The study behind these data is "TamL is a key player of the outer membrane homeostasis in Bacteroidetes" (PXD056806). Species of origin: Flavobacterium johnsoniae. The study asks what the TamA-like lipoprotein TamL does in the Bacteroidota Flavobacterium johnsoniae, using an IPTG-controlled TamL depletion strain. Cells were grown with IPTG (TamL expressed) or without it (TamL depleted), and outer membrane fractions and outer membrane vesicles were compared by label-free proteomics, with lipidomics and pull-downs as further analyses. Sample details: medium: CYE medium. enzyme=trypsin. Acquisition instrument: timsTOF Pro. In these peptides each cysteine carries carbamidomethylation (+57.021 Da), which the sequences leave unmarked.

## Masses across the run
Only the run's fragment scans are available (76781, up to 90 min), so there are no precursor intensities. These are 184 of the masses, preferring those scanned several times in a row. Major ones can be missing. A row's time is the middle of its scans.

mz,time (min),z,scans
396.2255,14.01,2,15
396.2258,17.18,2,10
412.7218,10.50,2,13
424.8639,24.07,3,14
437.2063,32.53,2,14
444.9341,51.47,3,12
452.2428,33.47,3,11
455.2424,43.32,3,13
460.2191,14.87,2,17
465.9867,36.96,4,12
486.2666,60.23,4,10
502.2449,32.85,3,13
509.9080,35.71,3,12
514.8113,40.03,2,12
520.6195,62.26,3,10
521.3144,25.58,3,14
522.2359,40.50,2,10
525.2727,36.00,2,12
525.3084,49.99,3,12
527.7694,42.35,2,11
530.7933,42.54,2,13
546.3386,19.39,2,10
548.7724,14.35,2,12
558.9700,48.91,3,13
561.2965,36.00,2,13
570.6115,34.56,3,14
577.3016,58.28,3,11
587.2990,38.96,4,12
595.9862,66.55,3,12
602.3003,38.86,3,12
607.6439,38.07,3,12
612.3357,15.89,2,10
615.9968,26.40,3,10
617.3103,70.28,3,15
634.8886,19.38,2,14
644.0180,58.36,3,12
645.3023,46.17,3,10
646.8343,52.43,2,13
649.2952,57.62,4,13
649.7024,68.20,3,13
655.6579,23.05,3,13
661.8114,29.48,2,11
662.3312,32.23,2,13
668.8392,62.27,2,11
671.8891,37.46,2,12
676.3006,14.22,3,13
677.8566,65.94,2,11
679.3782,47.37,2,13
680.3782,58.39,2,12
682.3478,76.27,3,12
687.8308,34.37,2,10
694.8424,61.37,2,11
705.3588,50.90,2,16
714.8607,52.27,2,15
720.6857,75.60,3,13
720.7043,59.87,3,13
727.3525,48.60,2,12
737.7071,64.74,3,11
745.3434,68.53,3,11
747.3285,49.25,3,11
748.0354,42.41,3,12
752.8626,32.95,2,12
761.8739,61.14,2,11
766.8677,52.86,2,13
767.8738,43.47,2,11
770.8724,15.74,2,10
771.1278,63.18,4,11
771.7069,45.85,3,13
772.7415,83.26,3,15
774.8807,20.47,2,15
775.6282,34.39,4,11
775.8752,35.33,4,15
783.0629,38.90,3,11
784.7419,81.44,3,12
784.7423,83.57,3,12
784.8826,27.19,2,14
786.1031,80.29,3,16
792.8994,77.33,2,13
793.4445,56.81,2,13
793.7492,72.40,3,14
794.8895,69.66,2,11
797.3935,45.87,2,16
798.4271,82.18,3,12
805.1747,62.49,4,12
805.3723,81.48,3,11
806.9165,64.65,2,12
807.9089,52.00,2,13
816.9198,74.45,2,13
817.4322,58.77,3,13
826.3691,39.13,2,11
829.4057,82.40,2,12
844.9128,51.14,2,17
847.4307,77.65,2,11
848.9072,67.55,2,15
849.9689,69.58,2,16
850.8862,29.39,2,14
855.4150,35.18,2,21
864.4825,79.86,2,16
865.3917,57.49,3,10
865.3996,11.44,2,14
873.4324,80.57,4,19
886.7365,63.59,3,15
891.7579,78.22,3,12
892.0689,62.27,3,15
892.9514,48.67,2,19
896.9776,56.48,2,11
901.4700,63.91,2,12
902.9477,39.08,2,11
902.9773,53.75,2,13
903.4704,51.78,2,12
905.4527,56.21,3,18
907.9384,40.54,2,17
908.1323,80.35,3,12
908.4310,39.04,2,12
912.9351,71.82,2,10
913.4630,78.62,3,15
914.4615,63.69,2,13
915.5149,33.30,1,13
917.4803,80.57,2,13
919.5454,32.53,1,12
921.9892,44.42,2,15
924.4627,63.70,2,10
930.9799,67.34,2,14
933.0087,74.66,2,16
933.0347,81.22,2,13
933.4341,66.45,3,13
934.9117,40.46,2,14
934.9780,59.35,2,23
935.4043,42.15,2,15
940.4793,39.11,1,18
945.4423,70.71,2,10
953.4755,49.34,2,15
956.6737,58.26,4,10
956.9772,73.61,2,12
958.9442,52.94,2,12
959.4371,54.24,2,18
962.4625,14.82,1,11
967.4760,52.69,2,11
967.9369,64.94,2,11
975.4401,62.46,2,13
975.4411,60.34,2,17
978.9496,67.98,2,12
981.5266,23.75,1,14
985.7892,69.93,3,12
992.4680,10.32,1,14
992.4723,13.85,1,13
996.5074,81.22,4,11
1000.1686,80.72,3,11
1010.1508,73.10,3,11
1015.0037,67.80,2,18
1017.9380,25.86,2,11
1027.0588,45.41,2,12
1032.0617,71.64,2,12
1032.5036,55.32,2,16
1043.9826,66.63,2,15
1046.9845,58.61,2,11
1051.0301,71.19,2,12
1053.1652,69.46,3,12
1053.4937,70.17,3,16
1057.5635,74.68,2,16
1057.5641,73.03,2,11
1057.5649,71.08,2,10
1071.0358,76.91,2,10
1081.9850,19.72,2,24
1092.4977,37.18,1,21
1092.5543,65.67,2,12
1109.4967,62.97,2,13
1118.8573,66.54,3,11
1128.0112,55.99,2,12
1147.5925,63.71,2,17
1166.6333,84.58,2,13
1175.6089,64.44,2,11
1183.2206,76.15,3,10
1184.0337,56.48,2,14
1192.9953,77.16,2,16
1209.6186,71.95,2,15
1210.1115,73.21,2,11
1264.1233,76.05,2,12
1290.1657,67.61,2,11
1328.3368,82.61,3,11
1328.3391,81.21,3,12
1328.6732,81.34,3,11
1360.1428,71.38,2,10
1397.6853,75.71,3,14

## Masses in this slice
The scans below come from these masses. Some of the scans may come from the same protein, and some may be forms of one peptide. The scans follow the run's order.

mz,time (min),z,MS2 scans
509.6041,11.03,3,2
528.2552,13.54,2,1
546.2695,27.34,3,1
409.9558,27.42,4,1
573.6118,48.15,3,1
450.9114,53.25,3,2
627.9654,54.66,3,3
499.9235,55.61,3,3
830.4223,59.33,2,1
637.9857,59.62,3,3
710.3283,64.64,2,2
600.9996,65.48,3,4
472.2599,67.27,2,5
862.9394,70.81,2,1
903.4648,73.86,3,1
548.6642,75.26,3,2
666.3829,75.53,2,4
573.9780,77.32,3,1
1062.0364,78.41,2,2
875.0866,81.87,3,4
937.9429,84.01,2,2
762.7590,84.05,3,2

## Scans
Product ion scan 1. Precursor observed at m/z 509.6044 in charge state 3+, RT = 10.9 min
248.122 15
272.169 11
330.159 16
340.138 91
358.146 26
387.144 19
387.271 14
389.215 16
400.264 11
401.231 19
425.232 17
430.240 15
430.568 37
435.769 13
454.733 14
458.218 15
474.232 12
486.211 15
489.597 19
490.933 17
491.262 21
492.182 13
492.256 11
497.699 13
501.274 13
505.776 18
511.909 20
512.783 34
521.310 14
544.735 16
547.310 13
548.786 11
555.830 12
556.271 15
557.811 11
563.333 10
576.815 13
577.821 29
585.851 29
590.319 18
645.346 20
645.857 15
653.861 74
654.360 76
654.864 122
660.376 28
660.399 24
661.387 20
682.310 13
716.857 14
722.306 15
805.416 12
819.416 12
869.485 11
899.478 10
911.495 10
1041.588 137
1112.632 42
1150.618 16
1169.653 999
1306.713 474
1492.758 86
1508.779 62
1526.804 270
Ranking: none found

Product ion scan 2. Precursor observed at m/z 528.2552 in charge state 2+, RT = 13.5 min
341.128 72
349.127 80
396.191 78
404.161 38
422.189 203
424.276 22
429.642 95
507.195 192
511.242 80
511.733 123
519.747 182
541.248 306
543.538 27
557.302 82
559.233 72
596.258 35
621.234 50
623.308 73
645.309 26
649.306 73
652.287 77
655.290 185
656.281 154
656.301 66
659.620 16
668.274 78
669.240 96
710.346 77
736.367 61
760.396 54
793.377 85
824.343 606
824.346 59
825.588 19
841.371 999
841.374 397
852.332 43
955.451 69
Ranking:
#1 TIWNNHDR | probable, 90%
Protein: Acetate--CoA ligase (Fjoh_2859, A5FFY2)
Fragment annotation: 519.747 precursor-NH3++ | 541.248 y4 | 655.290 y5 | 824.343 y6-NH3 | 841.371 y6

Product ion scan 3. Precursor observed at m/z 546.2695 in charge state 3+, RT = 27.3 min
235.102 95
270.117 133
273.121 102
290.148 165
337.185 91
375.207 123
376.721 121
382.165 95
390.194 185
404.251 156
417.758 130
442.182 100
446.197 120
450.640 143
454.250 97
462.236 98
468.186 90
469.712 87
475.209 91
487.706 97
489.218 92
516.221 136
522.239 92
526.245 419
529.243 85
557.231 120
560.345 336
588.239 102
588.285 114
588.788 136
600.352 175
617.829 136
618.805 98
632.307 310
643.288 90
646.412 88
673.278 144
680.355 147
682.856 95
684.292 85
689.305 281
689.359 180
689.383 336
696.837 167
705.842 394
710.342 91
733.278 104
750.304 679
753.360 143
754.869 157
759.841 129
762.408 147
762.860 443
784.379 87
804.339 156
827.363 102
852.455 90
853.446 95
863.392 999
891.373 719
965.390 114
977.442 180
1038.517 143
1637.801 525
Ranking:
#1 INFSHADYEGVKEK | probable, 90%
Protein: Pyruvate kinase (SAMN05444388_101800, A0A1M5HC92)
Fragment annotation: 375.207 b3 | 404.251 y3 | 462.236 b4 | 560.345 y5 | 588.285 y10++ | 588.788 y10++ isotope | 689.383 y6 | 696.837 y12-NH3++ | 753.360 y13-H2O++ | 852.455 y7 | 1038.517 y9

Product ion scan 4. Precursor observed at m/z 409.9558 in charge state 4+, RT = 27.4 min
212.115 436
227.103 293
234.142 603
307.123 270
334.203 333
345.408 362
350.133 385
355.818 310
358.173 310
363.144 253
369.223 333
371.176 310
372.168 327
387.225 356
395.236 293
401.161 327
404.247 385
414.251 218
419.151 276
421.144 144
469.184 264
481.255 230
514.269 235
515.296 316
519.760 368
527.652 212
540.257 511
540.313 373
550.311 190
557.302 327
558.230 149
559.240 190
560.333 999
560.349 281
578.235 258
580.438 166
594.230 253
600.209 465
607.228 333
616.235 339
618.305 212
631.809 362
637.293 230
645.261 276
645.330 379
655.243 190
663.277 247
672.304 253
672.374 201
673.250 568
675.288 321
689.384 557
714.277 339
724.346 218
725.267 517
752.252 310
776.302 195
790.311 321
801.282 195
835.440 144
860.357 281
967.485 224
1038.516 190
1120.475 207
The same neutral mass as scan 3, at another charge and at about the same time. Shared peaks include that scan's y3, y5, y6 and y9.
Ranking:
#1 INFSHADYEGVKEK | probable, 90%
Protein: Pyruvate kinase (SAMN05444388_101800, A0A1M5HC92)
Fragment annotation: 358.173 b3-NH3 | 387.225 y3-NH3 | 404.247 y3 | 519.760 y9++ | 559.240 b10-NH3++ | 560.333 y5 | 631.809 y11++ | 689.384 y6 | 967.485 y8 | 1038.516 y9

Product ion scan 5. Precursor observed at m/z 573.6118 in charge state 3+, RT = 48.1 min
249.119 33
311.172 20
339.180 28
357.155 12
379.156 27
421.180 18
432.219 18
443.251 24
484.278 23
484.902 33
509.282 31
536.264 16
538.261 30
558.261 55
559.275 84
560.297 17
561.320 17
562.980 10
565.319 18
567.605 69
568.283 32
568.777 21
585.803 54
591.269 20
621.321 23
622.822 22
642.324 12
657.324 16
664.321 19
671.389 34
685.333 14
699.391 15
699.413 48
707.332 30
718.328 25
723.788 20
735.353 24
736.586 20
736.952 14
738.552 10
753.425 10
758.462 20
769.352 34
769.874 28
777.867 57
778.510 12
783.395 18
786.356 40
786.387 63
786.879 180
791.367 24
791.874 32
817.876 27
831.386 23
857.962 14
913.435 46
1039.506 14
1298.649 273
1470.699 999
Ranking:
#1 FTGDGALRDEVGYYR | confident, 99%
Protein: Acetate--CoA ligase (Fjoh_2859, A5FFY2)
Fragment annotation: 249.119 b2 | 421.180 b4 | 558.261 y4 | 567.605 precursor-H2O+++ | 585.803 y9++ | 621.321 y10++ | 657.324 y5 | 707.332 y12++ | 769.352 y6-NH3 | 777.867 y14-NH3++ | 786.387 y6 | 1039.506 y8-H2O | 1298.649 y11 | 1470.699 y13

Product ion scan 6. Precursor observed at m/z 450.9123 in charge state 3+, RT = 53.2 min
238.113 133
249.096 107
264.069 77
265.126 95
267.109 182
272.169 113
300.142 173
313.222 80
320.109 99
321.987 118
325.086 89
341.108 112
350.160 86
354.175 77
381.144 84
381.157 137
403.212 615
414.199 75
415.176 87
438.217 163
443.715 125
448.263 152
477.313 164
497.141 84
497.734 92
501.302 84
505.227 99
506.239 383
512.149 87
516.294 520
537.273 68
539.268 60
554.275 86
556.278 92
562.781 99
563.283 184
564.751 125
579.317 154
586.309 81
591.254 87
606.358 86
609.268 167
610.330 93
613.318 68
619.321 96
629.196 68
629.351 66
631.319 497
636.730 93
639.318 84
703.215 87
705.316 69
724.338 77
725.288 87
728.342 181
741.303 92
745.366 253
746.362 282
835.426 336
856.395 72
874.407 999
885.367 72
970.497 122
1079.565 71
Ranking:
#1 LILHENDLMPR | confident, 99%
Protein: DNA-binding response regulator, OmpR family, contains REC and winged-helix (WHTH) domain (SAMN05444388_104116, A0A1M5MBT7)
Fragment annotation: 249.096 internal HE-H2O | 267.109 internal HE | 272.169 y2 | 403.212 y3 | 477.313 b4 | 506.239 y8++ | 516.294 y4 | 554.275 y9-NH3++ | 562.781 y9++ | 606.358 b5 | 613.318 y5-H2O | 619.321 y10++ | 631.319 y5 | 728.342 y6-NH3 | 745.366 y6 | 835.426 b7 | 856.395 y7-H2O | 874.407 y7 | 1079.565 b9

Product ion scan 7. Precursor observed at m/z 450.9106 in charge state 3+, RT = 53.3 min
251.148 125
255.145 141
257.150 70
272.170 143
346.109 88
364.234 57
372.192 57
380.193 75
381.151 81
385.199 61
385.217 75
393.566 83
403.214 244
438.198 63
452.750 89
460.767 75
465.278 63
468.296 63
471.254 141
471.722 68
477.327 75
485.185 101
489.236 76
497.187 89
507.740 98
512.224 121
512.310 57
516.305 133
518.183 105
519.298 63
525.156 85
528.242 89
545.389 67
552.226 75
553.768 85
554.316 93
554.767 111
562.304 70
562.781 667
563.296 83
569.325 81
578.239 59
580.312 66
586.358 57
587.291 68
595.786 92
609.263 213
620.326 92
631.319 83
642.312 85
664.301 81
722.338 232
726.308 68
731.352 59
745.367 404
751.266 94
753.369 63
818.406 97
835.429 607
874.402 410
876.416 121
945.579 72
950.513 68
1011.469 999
Same precursor as scan 6 and at about the same time. The peaks in common include that scan's b7, y2, y3, y4, y5, y6, y7 and y9++.
Ranking:
#1 LILHENDLMPR | confident, 99%
Protein: DNA-binding response regulator, OmpR family, contains REC and winged-helix (WHTH) domain (SAMN05444388_104116, A0A1M5MBT7)
Fragment annotation: 251.148 internal LH | 255.145 y2-NH3 | 272.170 y2 | 364.234 internal ILH | 380.193 internal LHE | 381.151 internal HEN | 403.214 y3 | 477.327 b4 | 516.305 y4 | 553.768 y9-H2O++ | 562.781 y9++ | 631.319 y5 | 745.367 y6 | 818.406 b7-NH3 | 835.429 b7 | 874.402 y7 | 1011.469 y8

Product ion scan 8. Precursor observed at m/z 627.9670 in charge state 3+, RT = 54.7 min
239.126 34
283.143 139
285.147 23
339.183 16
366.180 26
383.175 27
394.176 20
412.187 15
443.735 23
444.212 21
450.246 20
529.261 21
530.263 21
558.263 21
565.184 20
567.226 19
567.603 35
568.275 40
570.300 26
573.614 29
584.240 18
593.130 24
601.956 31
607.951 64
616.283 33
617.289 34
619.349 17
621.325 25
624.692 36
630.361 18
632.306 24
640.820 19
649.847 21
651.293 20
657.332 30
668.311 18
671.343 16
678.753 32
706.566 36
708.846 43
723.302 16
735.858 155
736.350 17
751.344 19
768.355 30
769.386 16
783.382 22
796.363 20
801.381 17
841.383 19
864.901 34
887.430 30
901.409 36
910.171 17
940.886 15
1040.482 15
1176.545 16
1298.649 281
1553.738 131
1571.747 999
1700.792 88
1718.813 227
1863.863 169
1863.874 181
Relative to scan 5, the neutral mass is about 163.07 Da heavier. Shared peaks include scan 5's y4, y5, y10++ and y11. Moved by the same mass: scan 5's b2 to 412.187 (b3 here), b4 to 584.240 (b5 here).
Ranking:
#1 YFTGDGALRDEVGYYR | confident, 99%
Protein: Acetate--CoA ligase (Fjoh_2859, A5FFY2)
Fragment annotation: 283.143 a2 | 394.176 b3-H2O | 412.187 b3 | 529.261 y8++ | 558.263 y4 | 573.614 y15+++ | 584.240 b5 | 621.325 y10++ | 640.820 y11-H2O++ | 657.332 y5 | 735.858 y13++ | 768.355 y6-H2O | 901.409 y7 | 1040.482 y8-NH3 | 1298.649 y11 | 1553.738 y14-H2O | 1571.747 y14 | 1700.792 y15-H2O | 1718.813 y15

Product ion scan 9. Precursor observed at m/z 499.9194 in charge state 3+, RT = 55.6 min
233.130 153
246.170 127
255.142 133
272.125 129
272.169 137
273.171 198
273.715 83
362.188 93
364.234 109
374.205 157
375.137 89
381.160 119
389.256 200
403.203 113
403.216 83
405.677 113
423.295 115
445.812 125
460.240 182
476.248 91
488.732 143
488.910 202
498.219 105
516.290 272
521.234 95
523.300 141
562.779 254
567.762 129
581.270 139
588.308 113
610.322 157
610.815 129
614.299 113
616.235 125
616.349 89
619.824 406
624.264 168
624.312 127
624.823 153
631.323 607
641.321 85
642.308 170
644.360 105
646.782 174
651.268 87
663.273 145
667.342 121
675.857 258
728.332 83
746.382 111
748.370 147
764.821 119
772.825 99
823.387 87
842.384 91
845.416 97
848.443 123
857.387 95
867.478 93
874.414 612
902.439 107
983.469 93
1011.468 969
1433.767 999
Relative to scan 6, the neutral mass is about 147.02 Da heavier. The peaks in common include that scan's y2, y3, y4, y5, y7 and y9++.
Ranking:
#1 M(ox)LILHENDLMPR | probable, 90%
Protein: DNA-binding response regulator, OmpR family, contains REC and winged-helix (WHTH) domain (SAMN05444388_104116, A0A1M5MBT7)
Fragment annotation: 233.130 a2 | 255.142 y2-NH3 | 272.169 y2 | 364.234 internal ILH | 374.205 b3 | 403.216 y3 | 423.295 b4-CH4SO | 516.290 y4 | 562.779 y9++ | 610.322 y10-H2O++ | 610.815 y10-NH3++ | 614.299 y5-NH3 | 631.323 y5 | 667.342 y11-NH3++ | 675.857 y11++ | 728.332 y6-NH3 | 857.387 y7-NH3 | 874.414 y7 | 1011.468 y8

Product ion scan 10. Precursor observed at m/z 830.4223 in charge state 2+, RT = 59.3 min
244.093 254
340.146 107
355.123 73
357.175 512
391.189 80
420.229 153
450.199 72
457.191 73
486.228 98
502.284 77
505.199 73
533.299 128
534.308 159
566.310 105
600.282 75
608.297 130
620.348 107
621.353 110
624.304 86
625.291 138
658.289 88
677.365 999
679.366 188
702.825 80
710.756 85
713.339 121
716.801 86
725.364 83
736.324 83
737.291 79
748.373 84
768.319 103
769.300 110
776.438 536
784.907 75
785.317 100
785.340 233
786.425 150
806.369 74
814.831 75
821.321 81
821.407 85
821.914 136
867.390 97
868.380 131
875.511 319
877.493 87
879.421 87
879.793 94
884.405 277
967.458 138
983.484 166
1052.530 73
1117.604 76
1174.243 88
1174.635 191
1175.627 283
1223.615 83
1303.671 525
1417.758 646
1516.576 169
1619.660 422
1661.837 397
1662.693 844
Ranking:
#1 NEIEGNQVVGSLCIK | confident, 99%
Protein: Acetate--CoA ligase (Fjoh_2859, A5FFY2)
Fragment annotation: 244.093 b2 | 340.146 b3-NH3 | 357.175 b3 | 420.229 y3 | 486.228 b4 | 502.284 y9++ | 620.348 y5 | 677.365 y6 | 768.319 b7-NH3 | 776.438 y7 | 785.340 b7 | 821.407 precursor-H2O++ | 821.914 precursor-NH3++ | 867.390 b8-NH3 | 875.511 y8 | 884.405 b8 | 983.484 b9 | 1117.604 y10 | 1174.635 y11 | 1303.671 y12

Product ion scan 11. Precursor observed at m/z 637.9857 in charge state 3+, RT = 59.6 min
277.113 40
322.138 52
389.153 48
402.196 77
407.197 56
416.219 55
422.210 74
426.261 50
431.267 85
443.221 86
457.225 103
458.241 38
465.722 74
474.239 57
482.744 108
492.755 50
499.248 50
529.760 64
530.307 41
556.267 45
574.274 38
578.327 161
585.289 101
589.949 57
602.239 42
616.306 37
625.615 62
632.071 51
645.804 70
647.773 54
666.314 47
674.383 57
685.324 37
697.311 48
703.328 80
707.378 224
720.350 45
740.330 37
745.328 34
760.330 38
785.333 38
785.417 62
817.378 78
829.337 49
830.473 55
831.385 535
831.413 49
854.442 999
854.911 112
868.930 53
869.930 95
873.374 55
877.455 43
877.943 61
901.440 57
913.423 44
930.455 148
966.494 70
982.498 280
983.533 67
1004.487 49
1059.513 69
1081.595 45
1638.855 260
Ranking:
#1 SADTKAEQVQFEFNIGK | confident, 99%
Protein: DNA-binding response regulator, OmpR family, contains REC and winged-helix (WHTH) domain (SAMN05444388_104116, A0A1M5MBT7)
Fragment annotation: 407.197 b8-H2O++ | 431.267 y4 | 457.225 b9-NH3++ | 465.722 b9++ | 482.744 y8-H2O++ | 529.760 b10++ | 556.267 b6-H2O | 574.274 b6 | 578.327 y5 | 685.324 b7-H2O | 703.328 b7 | 707.378 y6 | 831.385 b8 | 854.442 y7 | 854.911 b15++ | 868.930 y15-NH3++ | 877.455 y15++ | 913.423 b9-NH3 | 930.455 b9 | 982.498 y8 | 1638.855 y14

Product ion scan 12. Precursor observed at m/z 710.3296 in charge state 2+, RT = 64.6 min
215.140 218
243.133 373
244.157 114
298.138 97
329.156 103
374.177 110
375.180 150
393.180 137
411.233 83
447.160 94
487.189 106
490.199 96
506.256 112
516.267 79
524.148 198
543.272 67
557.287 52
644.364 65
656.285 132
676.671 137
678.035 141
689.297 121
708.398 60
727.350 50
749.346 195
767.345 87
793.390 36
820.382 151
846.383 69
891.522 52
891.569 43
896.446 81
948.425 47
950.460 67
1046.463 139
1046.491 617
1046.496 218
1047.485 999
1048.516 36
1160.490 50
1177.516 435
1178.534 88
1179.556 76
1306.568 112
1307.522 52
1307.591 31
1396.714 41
Ranking:
#1 IEMPEALENMDK | confident, 99%
Protein: Pyruvate kinase (SAMN05444388_101800, A0A1M5HC92)
Fragment annotation: 215.140 a2 | 243.133 b2 | 298.138 internal PEA | 374.177 b3 | 375.180 y6++ | 393.180 y3 | 487.189 internal EMPE | 490.199 y4-NH3 | 749.346 y6 | 820.382 y7 | 1046.491 y9 | 1160.490 y10-NH3 | 1177.516 y10 | 1306.568 y11

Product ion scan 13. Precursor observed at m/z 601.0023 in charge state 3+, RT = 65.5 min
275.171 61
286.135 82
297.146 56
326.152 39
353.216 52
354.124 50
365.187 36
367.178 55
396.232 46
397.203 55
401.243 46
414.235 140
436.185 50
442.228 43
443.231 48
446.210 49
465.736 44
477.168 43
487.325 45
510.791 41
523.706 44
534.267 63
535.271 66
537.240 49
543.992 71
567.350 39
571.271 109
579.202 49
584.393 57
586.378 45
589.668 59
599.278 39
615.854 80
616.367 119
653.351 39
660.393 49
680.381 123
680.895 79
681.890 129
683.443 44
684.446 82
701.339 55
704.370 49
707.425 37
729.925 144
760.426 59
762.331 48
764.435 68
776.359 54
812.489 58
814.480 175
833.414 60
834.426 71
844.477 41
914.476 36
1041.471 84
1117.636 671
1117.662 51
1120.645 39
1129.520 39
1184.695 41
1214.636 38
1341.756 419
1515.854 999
Ranking:
#1 GDLGVELPAHEVPLVQK | confident, 99%
Protein: Pyruvate kinase (SAMN05444388_101800, A0A1M5HC92)
Fragment annotation: 275.171 y2 | 286.135 b3 | 414.235 a5 | 442.228 b5 | 487.325 y4 | 510.791 y9++ | 534.267 internal PAHEV | 567.350 y5-NH3 | 571.271 b6 | 615.854 y11++ | 680.381 y12++ | 683.443 y6 | 729.925 y13++ | 812.489 y7 | 834.426 b9-H2O | 1117.636 y10 | 1341.756 y12-H2O | 1515.854 y14

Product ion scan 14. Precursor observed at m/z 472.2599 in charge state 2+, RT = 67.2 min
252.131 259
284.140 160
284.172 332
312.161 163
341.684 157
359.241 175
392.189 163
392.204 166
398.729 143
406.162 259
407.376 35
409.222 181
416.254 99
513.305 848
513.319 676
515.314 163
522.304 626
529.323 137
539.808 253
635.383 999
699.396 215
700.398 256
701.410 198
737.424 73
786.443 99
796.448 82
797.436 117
Ranking:
#1 FPWPGIAR | confident, 99%
Protein: Acetate--CoA ligase (Fjoh_2859, A5FFY2)
Fragment annotation: 341.684 y6-NH3++ | 359.241 y3 | 398.729 y7++ | 513.319 y5 | 699.396 y6 | 796.448 y7

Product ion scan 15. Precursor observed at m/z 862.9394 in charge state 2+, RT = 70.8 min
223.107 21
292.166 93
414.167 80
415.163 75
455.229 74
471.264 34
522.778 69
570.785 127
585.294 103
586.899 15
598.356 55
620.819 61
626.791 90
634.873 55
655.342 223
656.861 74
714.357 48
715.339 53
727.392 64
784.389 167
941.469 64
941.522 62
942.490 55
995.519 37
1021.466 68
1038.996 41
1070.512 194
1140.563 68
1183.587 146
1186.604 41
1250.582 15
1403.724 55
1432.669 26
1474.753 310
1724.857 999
Ranking:
#1 SYYKIENLEQYFK | probable, 90%
Protein: Acetate--CoA ligase (Fjoh_2859, A5FFY2)
Fragment annotation: 223.107 a2 | 292.166 internal YK | 414.167 b3 | 455.229 internal YYK | 570.785 b9++ | 585.294 y4 | 655.342 b5 | 714.357 y5 | 784.389 b6 | 941.469 y7 | 1070.512 y8 | 1140.563 b9 | 1183.587 y9 | 1250.582 b10-H2O | 1474.753 y11 | 1724.857 precursor

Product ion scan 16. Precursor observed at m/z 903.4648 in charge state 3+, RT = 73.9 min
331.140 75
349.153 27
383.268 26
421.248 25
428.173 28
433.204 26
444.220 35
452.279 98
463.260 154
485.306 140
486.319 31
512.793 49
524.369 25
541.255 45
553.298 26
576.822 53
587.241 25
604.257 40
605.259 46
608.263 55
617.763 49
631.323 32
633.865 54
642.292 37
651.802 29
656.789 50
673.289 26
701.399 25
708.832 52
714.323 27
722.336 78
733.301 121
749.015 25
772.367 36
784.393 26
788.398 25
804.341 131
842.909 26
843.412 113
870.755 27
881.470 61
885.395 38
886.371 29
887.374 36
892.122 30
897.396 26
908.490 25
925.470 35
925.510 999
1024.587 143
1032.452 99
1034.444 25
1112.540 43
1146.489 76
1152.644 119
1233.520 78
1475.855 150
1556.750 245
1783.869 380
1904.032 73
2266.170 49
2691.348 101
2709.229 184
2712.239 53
Ranking:
#1 MAQICEAVENSPLIQVPQNTPQIK | confident, 99%
Protein: Pyruvate kinase (SAMN05444388_101800, A0A1M5HC92)
Fragment annotation: 331.140 b3 | 444.220 b4 | 463.260 y8++ | 485.306 y4 | 512.793 y9++ | 576.822 y10++ | 587.241 b5-NH3 | 604.257 b5 | 733.301 b6 | 804.341 b7 | 885.395 b8-H2O | 886.371 b8-NH3 | 908.490 y8-NH3 | 925.510 y8 | 1024.587 y9 | 1032.452 b9 | 1146.489 b10 | 1152.644 y10 | 1233.520 b11 | 1475.855 y13 | 1556.750 b14 | 1783.869 b16

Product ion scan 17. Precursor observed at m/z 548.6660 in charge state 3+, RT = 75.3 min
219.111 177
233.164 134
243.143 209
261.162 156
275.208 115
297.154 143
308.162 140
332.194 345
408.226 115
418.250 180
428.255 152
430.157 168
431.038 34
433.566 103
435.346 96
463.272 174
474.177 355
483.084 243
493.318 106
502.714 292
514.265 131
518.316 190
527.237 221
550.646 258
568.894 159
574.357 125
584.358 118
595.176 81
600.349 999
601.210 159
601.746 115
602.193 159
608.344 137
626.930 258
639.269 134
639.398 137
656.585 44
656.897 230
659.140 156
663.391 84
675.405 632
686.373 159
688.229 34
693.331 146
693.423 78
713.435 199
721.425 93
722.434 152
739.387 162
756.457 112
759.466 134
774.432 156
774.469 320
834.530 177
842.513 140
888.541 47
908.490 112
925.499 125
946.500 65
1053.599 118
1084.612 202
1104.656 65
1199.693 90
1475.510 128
Ranking:
#1 AFLLPSQLVTIADKK | confident, 99%
Protein: Uncharacterized iron-regulated membrane protein (SAMN05444388_10723, A0A1M5QHB0)
Fragment annotation: 219.111 b2 | 275.208 y2 | 332.194 b3 | 574.357 y5 | 600.349 y11++ | 656.897 y12++ | 675.405 y6 | 713.435 y13++ | 756.457 y7-H2O | 774.469 y7 | 1053.599 b10-NH3 | 1199.693 y11

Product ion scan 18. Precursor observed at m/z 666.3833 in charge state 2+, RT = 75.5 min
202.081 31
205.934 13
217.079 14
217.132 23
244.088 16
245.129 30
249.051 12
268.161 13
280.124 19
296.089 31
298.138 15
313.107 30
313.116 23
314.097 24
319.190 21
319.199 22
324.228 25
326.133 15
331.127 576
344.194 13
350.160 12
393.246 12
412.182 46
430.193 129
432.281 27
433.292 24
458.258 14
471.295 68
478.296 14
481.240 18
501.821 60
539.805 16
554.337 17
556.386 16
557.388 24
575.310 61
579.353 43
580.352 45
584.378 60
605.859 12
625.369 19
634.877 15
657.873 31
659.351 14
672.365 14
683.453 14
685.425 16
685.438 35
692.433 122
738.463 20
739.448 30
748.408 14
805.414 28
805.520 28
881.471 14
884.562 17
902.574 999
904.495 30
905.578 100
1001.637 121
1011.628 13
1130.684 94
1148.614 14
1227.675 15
Ranking:
#1 NSEVPIIFLTAK | confident, 99%
Protein: DNA-binding response regulator, OmpR family, contains REC and winged-helix (WHTH) domain (SAMN05444388_104116, A0A1M5MBT7)
Fragment annotation: 202.081 b2 | 313.116 b3-H2O | 314.097 b3-NH3 | 319.199 y3 | 324.228 internal PII | 331.127 b3 | 412.182 b4-H2O | 430.193 b4 | 432.281 y4 | 471.295 internal PIIF | 579.353 y5 | 584.378 internal PIIFL | 657.873 precursor-NH3++ | 685.425 internal PIIFLT | 692.433 y6 | 805.520 y7 | 884.562 y8-H2O | 902.574 y8 | 1001.637 y9 | 1130.684 y10

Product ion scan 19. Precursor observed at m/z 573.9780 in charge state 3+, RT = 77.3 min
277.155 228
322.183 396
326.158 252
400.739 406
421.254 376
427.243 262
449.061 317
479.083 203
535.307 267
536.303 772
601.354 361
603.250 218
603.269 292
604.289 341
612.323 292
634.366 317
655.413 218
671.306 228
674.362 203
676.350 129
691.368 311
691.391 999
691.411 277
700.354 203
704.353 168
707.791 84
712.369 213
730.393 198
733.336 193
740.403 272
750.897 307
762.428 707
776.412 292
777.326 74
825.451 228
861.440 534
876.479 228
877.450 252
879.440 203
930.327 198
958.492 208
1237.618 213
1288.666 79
Ranking:
#1 EIIKDMIDAGVNVFR | confident, 99%
Protein: Pyruvate kinase (SAMN05444388_101800, A0A1M5HC92)
Fragment annotation: 322.183 y2 | 421.254 y3 | 535.307 y4 | 634.366 y5 | 674.362 y6-NH3 | 691.368 b13-NH3++ | 691.391 y6 | 712.369 b6-H2O | 730.393 b6 | 762.428 y7 | 825.451 b7-H2O | 877.450 y8 | 958.492 b8

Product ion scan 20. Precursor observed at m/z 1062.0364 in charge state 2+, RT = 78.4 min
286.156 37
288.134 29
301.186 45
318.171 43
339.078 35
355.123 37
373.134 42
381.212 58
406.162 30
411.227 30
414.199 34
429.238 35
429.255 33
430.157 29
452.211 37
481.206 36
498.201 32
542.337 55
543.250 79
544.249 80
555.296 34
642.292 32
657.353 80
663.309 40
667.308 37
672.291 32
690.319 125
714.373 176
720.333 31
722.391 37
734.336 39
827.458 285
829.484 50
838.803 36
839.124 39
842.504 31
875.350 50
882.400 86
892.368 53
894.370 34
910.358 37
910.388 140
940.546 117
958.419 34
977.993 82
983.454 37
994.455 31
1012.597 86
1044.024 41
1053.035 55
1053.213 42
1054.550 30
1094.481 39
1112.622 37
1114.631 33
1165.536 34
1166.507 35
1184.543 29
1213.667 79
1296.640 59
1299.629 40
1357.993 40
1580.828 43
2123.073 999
Ranking:
#1 GLNEEFGYTTAILGDLQGPK | confident, 99%
Protein: Pyruvate kinase (SAMN05444388_101800, A0A1M5HC92)
Fragment annotation: 301.186 y3 | 355.123 internal NEE-H2O | 373.134 internal NEE | 406.162 internal EEF | 414.199 b4 | 429.238 y4 | 542.337 y5 | 543.250 b5 | 657.353 y6 | 672.291 b6-H2O | 690.319 b6 | 714.373 y7 | 827.458 y8 | 882.400 a8 | 892.368 b8-H2O | 910.388 b8 | 940.546 y9 | 1053.035 precursor-H2O++ | 1094.481 b10-H2O | 1112.622 y11 | 1165.536 b11-H2O | 1166.507 b11-NH3 | 1213.667 y12 | 1580.828 y15

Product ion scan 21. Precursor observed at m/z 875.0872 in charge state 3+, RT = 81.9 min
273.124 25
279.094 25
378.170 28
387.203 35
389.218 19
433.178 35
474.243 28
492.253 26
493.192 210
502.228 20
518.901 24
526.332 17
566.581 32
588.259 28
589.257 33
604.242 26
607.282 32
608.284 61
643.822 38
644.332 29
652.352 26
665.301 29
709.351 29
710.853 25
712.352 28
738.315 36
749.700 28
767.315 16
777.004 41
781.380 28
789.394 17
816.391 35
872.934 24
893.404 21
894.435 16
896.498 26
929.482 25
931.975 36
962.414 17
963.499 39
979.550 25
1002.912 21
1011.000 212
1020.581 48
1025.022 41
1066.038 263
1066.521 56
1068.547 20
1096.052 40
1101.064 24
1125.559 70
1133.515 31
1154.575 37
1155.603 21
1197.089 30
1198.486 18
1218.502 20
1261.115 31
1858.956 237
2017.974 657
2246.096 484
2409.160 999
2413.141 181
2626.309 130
Ranking:
#1 DVYDLCILDVMMPYKDGYTLAK | probable, 90%
Protein: DNA-binding response regulator, OmpR family, contains REC and winged-helix (WHTH) domain (SAMN05444388_104116, A0A1M5MBT7)
Fragment annotation: 378.170 b3 | 389.218 internal PYK | 493.192 b4 | 588.259 b5-H2O | 643.822 y11++ | 709.351 y12++ | 816.391 y14++ | 872.934 y15++ | 929.482 y16++ | 1066.038 y18++ | 1155.603 y10 | 2017.974 y17 | 2246.096 y19 | 2409.160 y20

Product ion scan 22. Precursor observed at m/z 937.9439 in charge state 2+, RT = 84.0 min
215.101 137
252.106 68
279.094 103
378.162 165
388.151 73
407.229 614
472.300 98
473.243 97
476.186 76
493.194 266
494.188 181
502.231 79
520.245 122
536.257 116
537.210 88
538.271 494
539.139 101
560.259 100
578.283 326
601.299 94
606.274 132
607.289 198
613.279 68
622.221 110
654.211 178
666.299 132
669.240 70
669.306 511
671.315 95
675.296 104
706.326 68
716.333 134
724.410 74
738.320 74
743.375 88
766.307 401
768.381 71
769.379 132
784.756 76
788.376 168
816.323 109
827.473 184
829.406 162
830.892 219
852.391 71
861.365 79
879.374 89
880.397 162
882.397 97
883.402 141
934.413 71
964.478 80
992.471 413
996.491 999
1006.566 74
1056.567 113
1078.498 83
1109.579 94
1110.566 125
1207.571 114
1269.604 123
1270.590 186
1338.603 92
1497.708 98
Against scan 21, this peptide measures about 748.37 Da lighter. Shared peaks include scan 21's b3 and b4. Moved by the same mass: that scan's y10 to 407.229 (y3 here), y17 to 1269.604 (y10 here), y19 to 1497.708 (y12 here).
Ranking:
#1 DVYDLCILDVMMPYK | confident, 99%
Protein: DNA-binding response regulator, OmpR family, contains REC and winged-helix (WHTH) domain (SAMN05444388_104116, A0A1M5MBT7)
Fragment annotation: 215.101 b2 | 378.162 b3 | 407.229 y3 | 493.194 b4 | 502.231 internal DLCI | 538.271 y4 | 578.283 a5 | 606.274 b5 | 669.306 y5 | 766.307 b6 | 768.381 y6 | 830.892 y13++ | 861.365 b7-H2O | 879.374 b7 | 883.402 y7 | 964.478 a8 | 992.471 b8 | 996.491 y8 | 1109.579 y9 | 1269.604 y10 | 1497.708 y12

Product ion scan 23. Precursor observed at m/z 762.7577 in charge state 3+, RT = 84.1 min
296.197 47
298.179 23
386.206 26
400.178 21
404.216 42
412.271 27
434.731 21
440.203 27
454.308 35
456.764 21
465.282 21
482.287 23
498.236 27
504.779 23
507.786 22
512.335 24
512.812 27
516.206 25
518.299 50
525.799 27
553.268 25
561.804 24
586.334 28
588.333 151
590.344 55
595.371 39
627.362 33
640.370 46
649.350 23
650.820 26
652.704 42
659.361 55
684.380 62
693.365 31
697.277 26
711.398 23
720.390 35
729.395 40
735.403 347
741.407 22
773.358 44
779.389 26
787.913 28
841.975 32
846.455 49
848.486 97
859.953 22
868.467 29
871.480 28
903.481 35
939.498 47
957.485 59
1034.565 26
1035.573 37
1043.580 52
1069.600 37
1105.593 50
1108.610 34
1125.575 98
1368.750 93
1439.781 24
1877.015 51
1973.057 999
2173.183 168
Ranking:
#1 ISLPALTEKDIADAIFAIEQK | confident, 99%
Protein: Pyruvate kinase (SAMN05444388_101800, A0A1M5HC92)
Fragment annotation: 296.197 b3-H2O | 298.179 internal SLP | 386.206 y3-H2O | 404.216 y3 | 525.799 b10-H2O++ | 588.333 y5 | 595.371 b6 | 640.370 internal PALTEK | 684.380 b13++ | 735.403 y6 | 846.455 y15++ | 848.486 y7 | 1034.565 y9 | 1043.580 y19++ | 1105.593 y10 | 1973.057 y18 | 2173.183 y20

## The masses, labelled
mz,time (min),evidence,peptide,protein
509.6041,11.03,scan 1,unassigned,-
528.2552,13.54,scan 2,TIWNNHDR,Acetate--CoA ligase (A5FFY2)
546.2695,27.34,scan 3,INFSHADYEGVKEK,Pyruvate kinase (A0A1M5HC92)
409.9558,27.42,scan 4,INFSHADYEGVKEK,Pyruvate kinase (A0A1M5HC92)
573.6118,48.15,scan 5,FTGDGALRDEVGYYR,Acetate--CoA ligase (A5FFY2)
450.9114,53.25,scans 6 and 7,LILHENDLMPR,"DNA-binding response regulator, OmpR family, contains REC and winged-helix (WHTH) domain (A0A1M5MBT7)"
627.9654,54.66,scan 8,YFTGDGALRDEVGYYR,Acetate--CoA ligase (A5FFY2)
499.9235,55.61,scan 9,M(ox)LILHENDLMPR,"DNA-binding response regulator, OmpR family, contains REC and winged-helix (WHTH) domain (A0A1M5MBT7)"
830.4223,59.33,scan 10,NEIEGNQVVGSLCIK,Acetate--CoA ligase (A5FFY2)
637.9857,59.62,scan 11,SADTKAEQVQFEFNIGK,"DNA-binding response regulator, OmpR family, contains REC and winged-helix (WHTH) domain (A0A1M5MBT7)"
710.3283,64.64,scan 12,IEMPEALENMDK,Pyruvate kinase (A0A1M5HC92)
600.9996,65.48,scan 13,GDLGVELPAHEVPLVQK,Pyruvate kinase (A0A1M5HC92)
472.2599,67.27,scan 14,FPWPGIAR,Acetate--CoA ligase (A5FFY2)
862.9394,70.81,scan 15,SYYKIENLEQYFK,Acetate--CoA ligase (A5FFY2)
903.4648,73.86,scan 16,MAQICEAVENSPLIQVPQNTPQIK,Pyruvate kinase (A0A1M5HC92)
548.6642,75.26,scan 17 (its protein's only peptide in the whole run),AFLLPSQLVTIADKK,Uncharacterized iron-regulated membrane protein (A0A1M5QHB0) (rests on one peptide)
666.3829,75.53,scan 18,NSEVPIIFLTAK,"DNA-binding response regulator, OmpR family, contains REC and winged-helix (WHTH) domain (A0A1M5MBT7)"
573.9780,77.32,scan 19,EIIKDMIDAGVNVFR,Pyruvate kinase (A0A1M5HC92)
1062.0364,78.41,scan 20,GLNEEFGYTTAILGDLQGPK,Pyruvate kinase (A0A1M5HC92)
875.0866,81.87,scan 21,DVYDLCILDVMMPYKDGYTLAK,"DNA-binding response regulator, OmpR family, contains REC and winged-helix (WHTH) domain (A0A1M5MBT7)"
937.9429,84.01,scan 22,DVYDLCILDVMMPYK,"DNA-binding response regulator, OmpR family, contains REC and winged-helix (WHTH) domain (A0A1M5MBT7)"
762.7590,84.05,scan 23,ISLPALTEKDIADAIFAIEQK,Pyruvate kinase (A0A1M5HC92)

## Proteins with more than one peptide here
- Scans 2, 5, 8, 10, 14 and 15: 6 peptides of Acetate--CoA ligase (Fjoh_2859, A5FFY2). These scans cover residues 2-14, 440-470 and 483-498 of its 636 residues.
- Scans 3, 4, 12, 13, 16, 19, 20 and 23: 7 peptides of Pyruvate kinase (SAMN05444388_101800, A0A1M5HC92). These scans cover residues 21-49, 55-74, 167-187, 223-234, 247-263 and 330-353 of its 477 residues.
- Scans 6, 7, 9, 11, 18, 21 and 22: 6 peptides of DNA-binding response regulator, OmpR family, contains REC and winged-helix (WHTH) domain (SAMN05444388_104116, A0A1M5MBT7). These scans cover residues 48-69, 75-86, 125-141 and 171-182 of its 238 residues.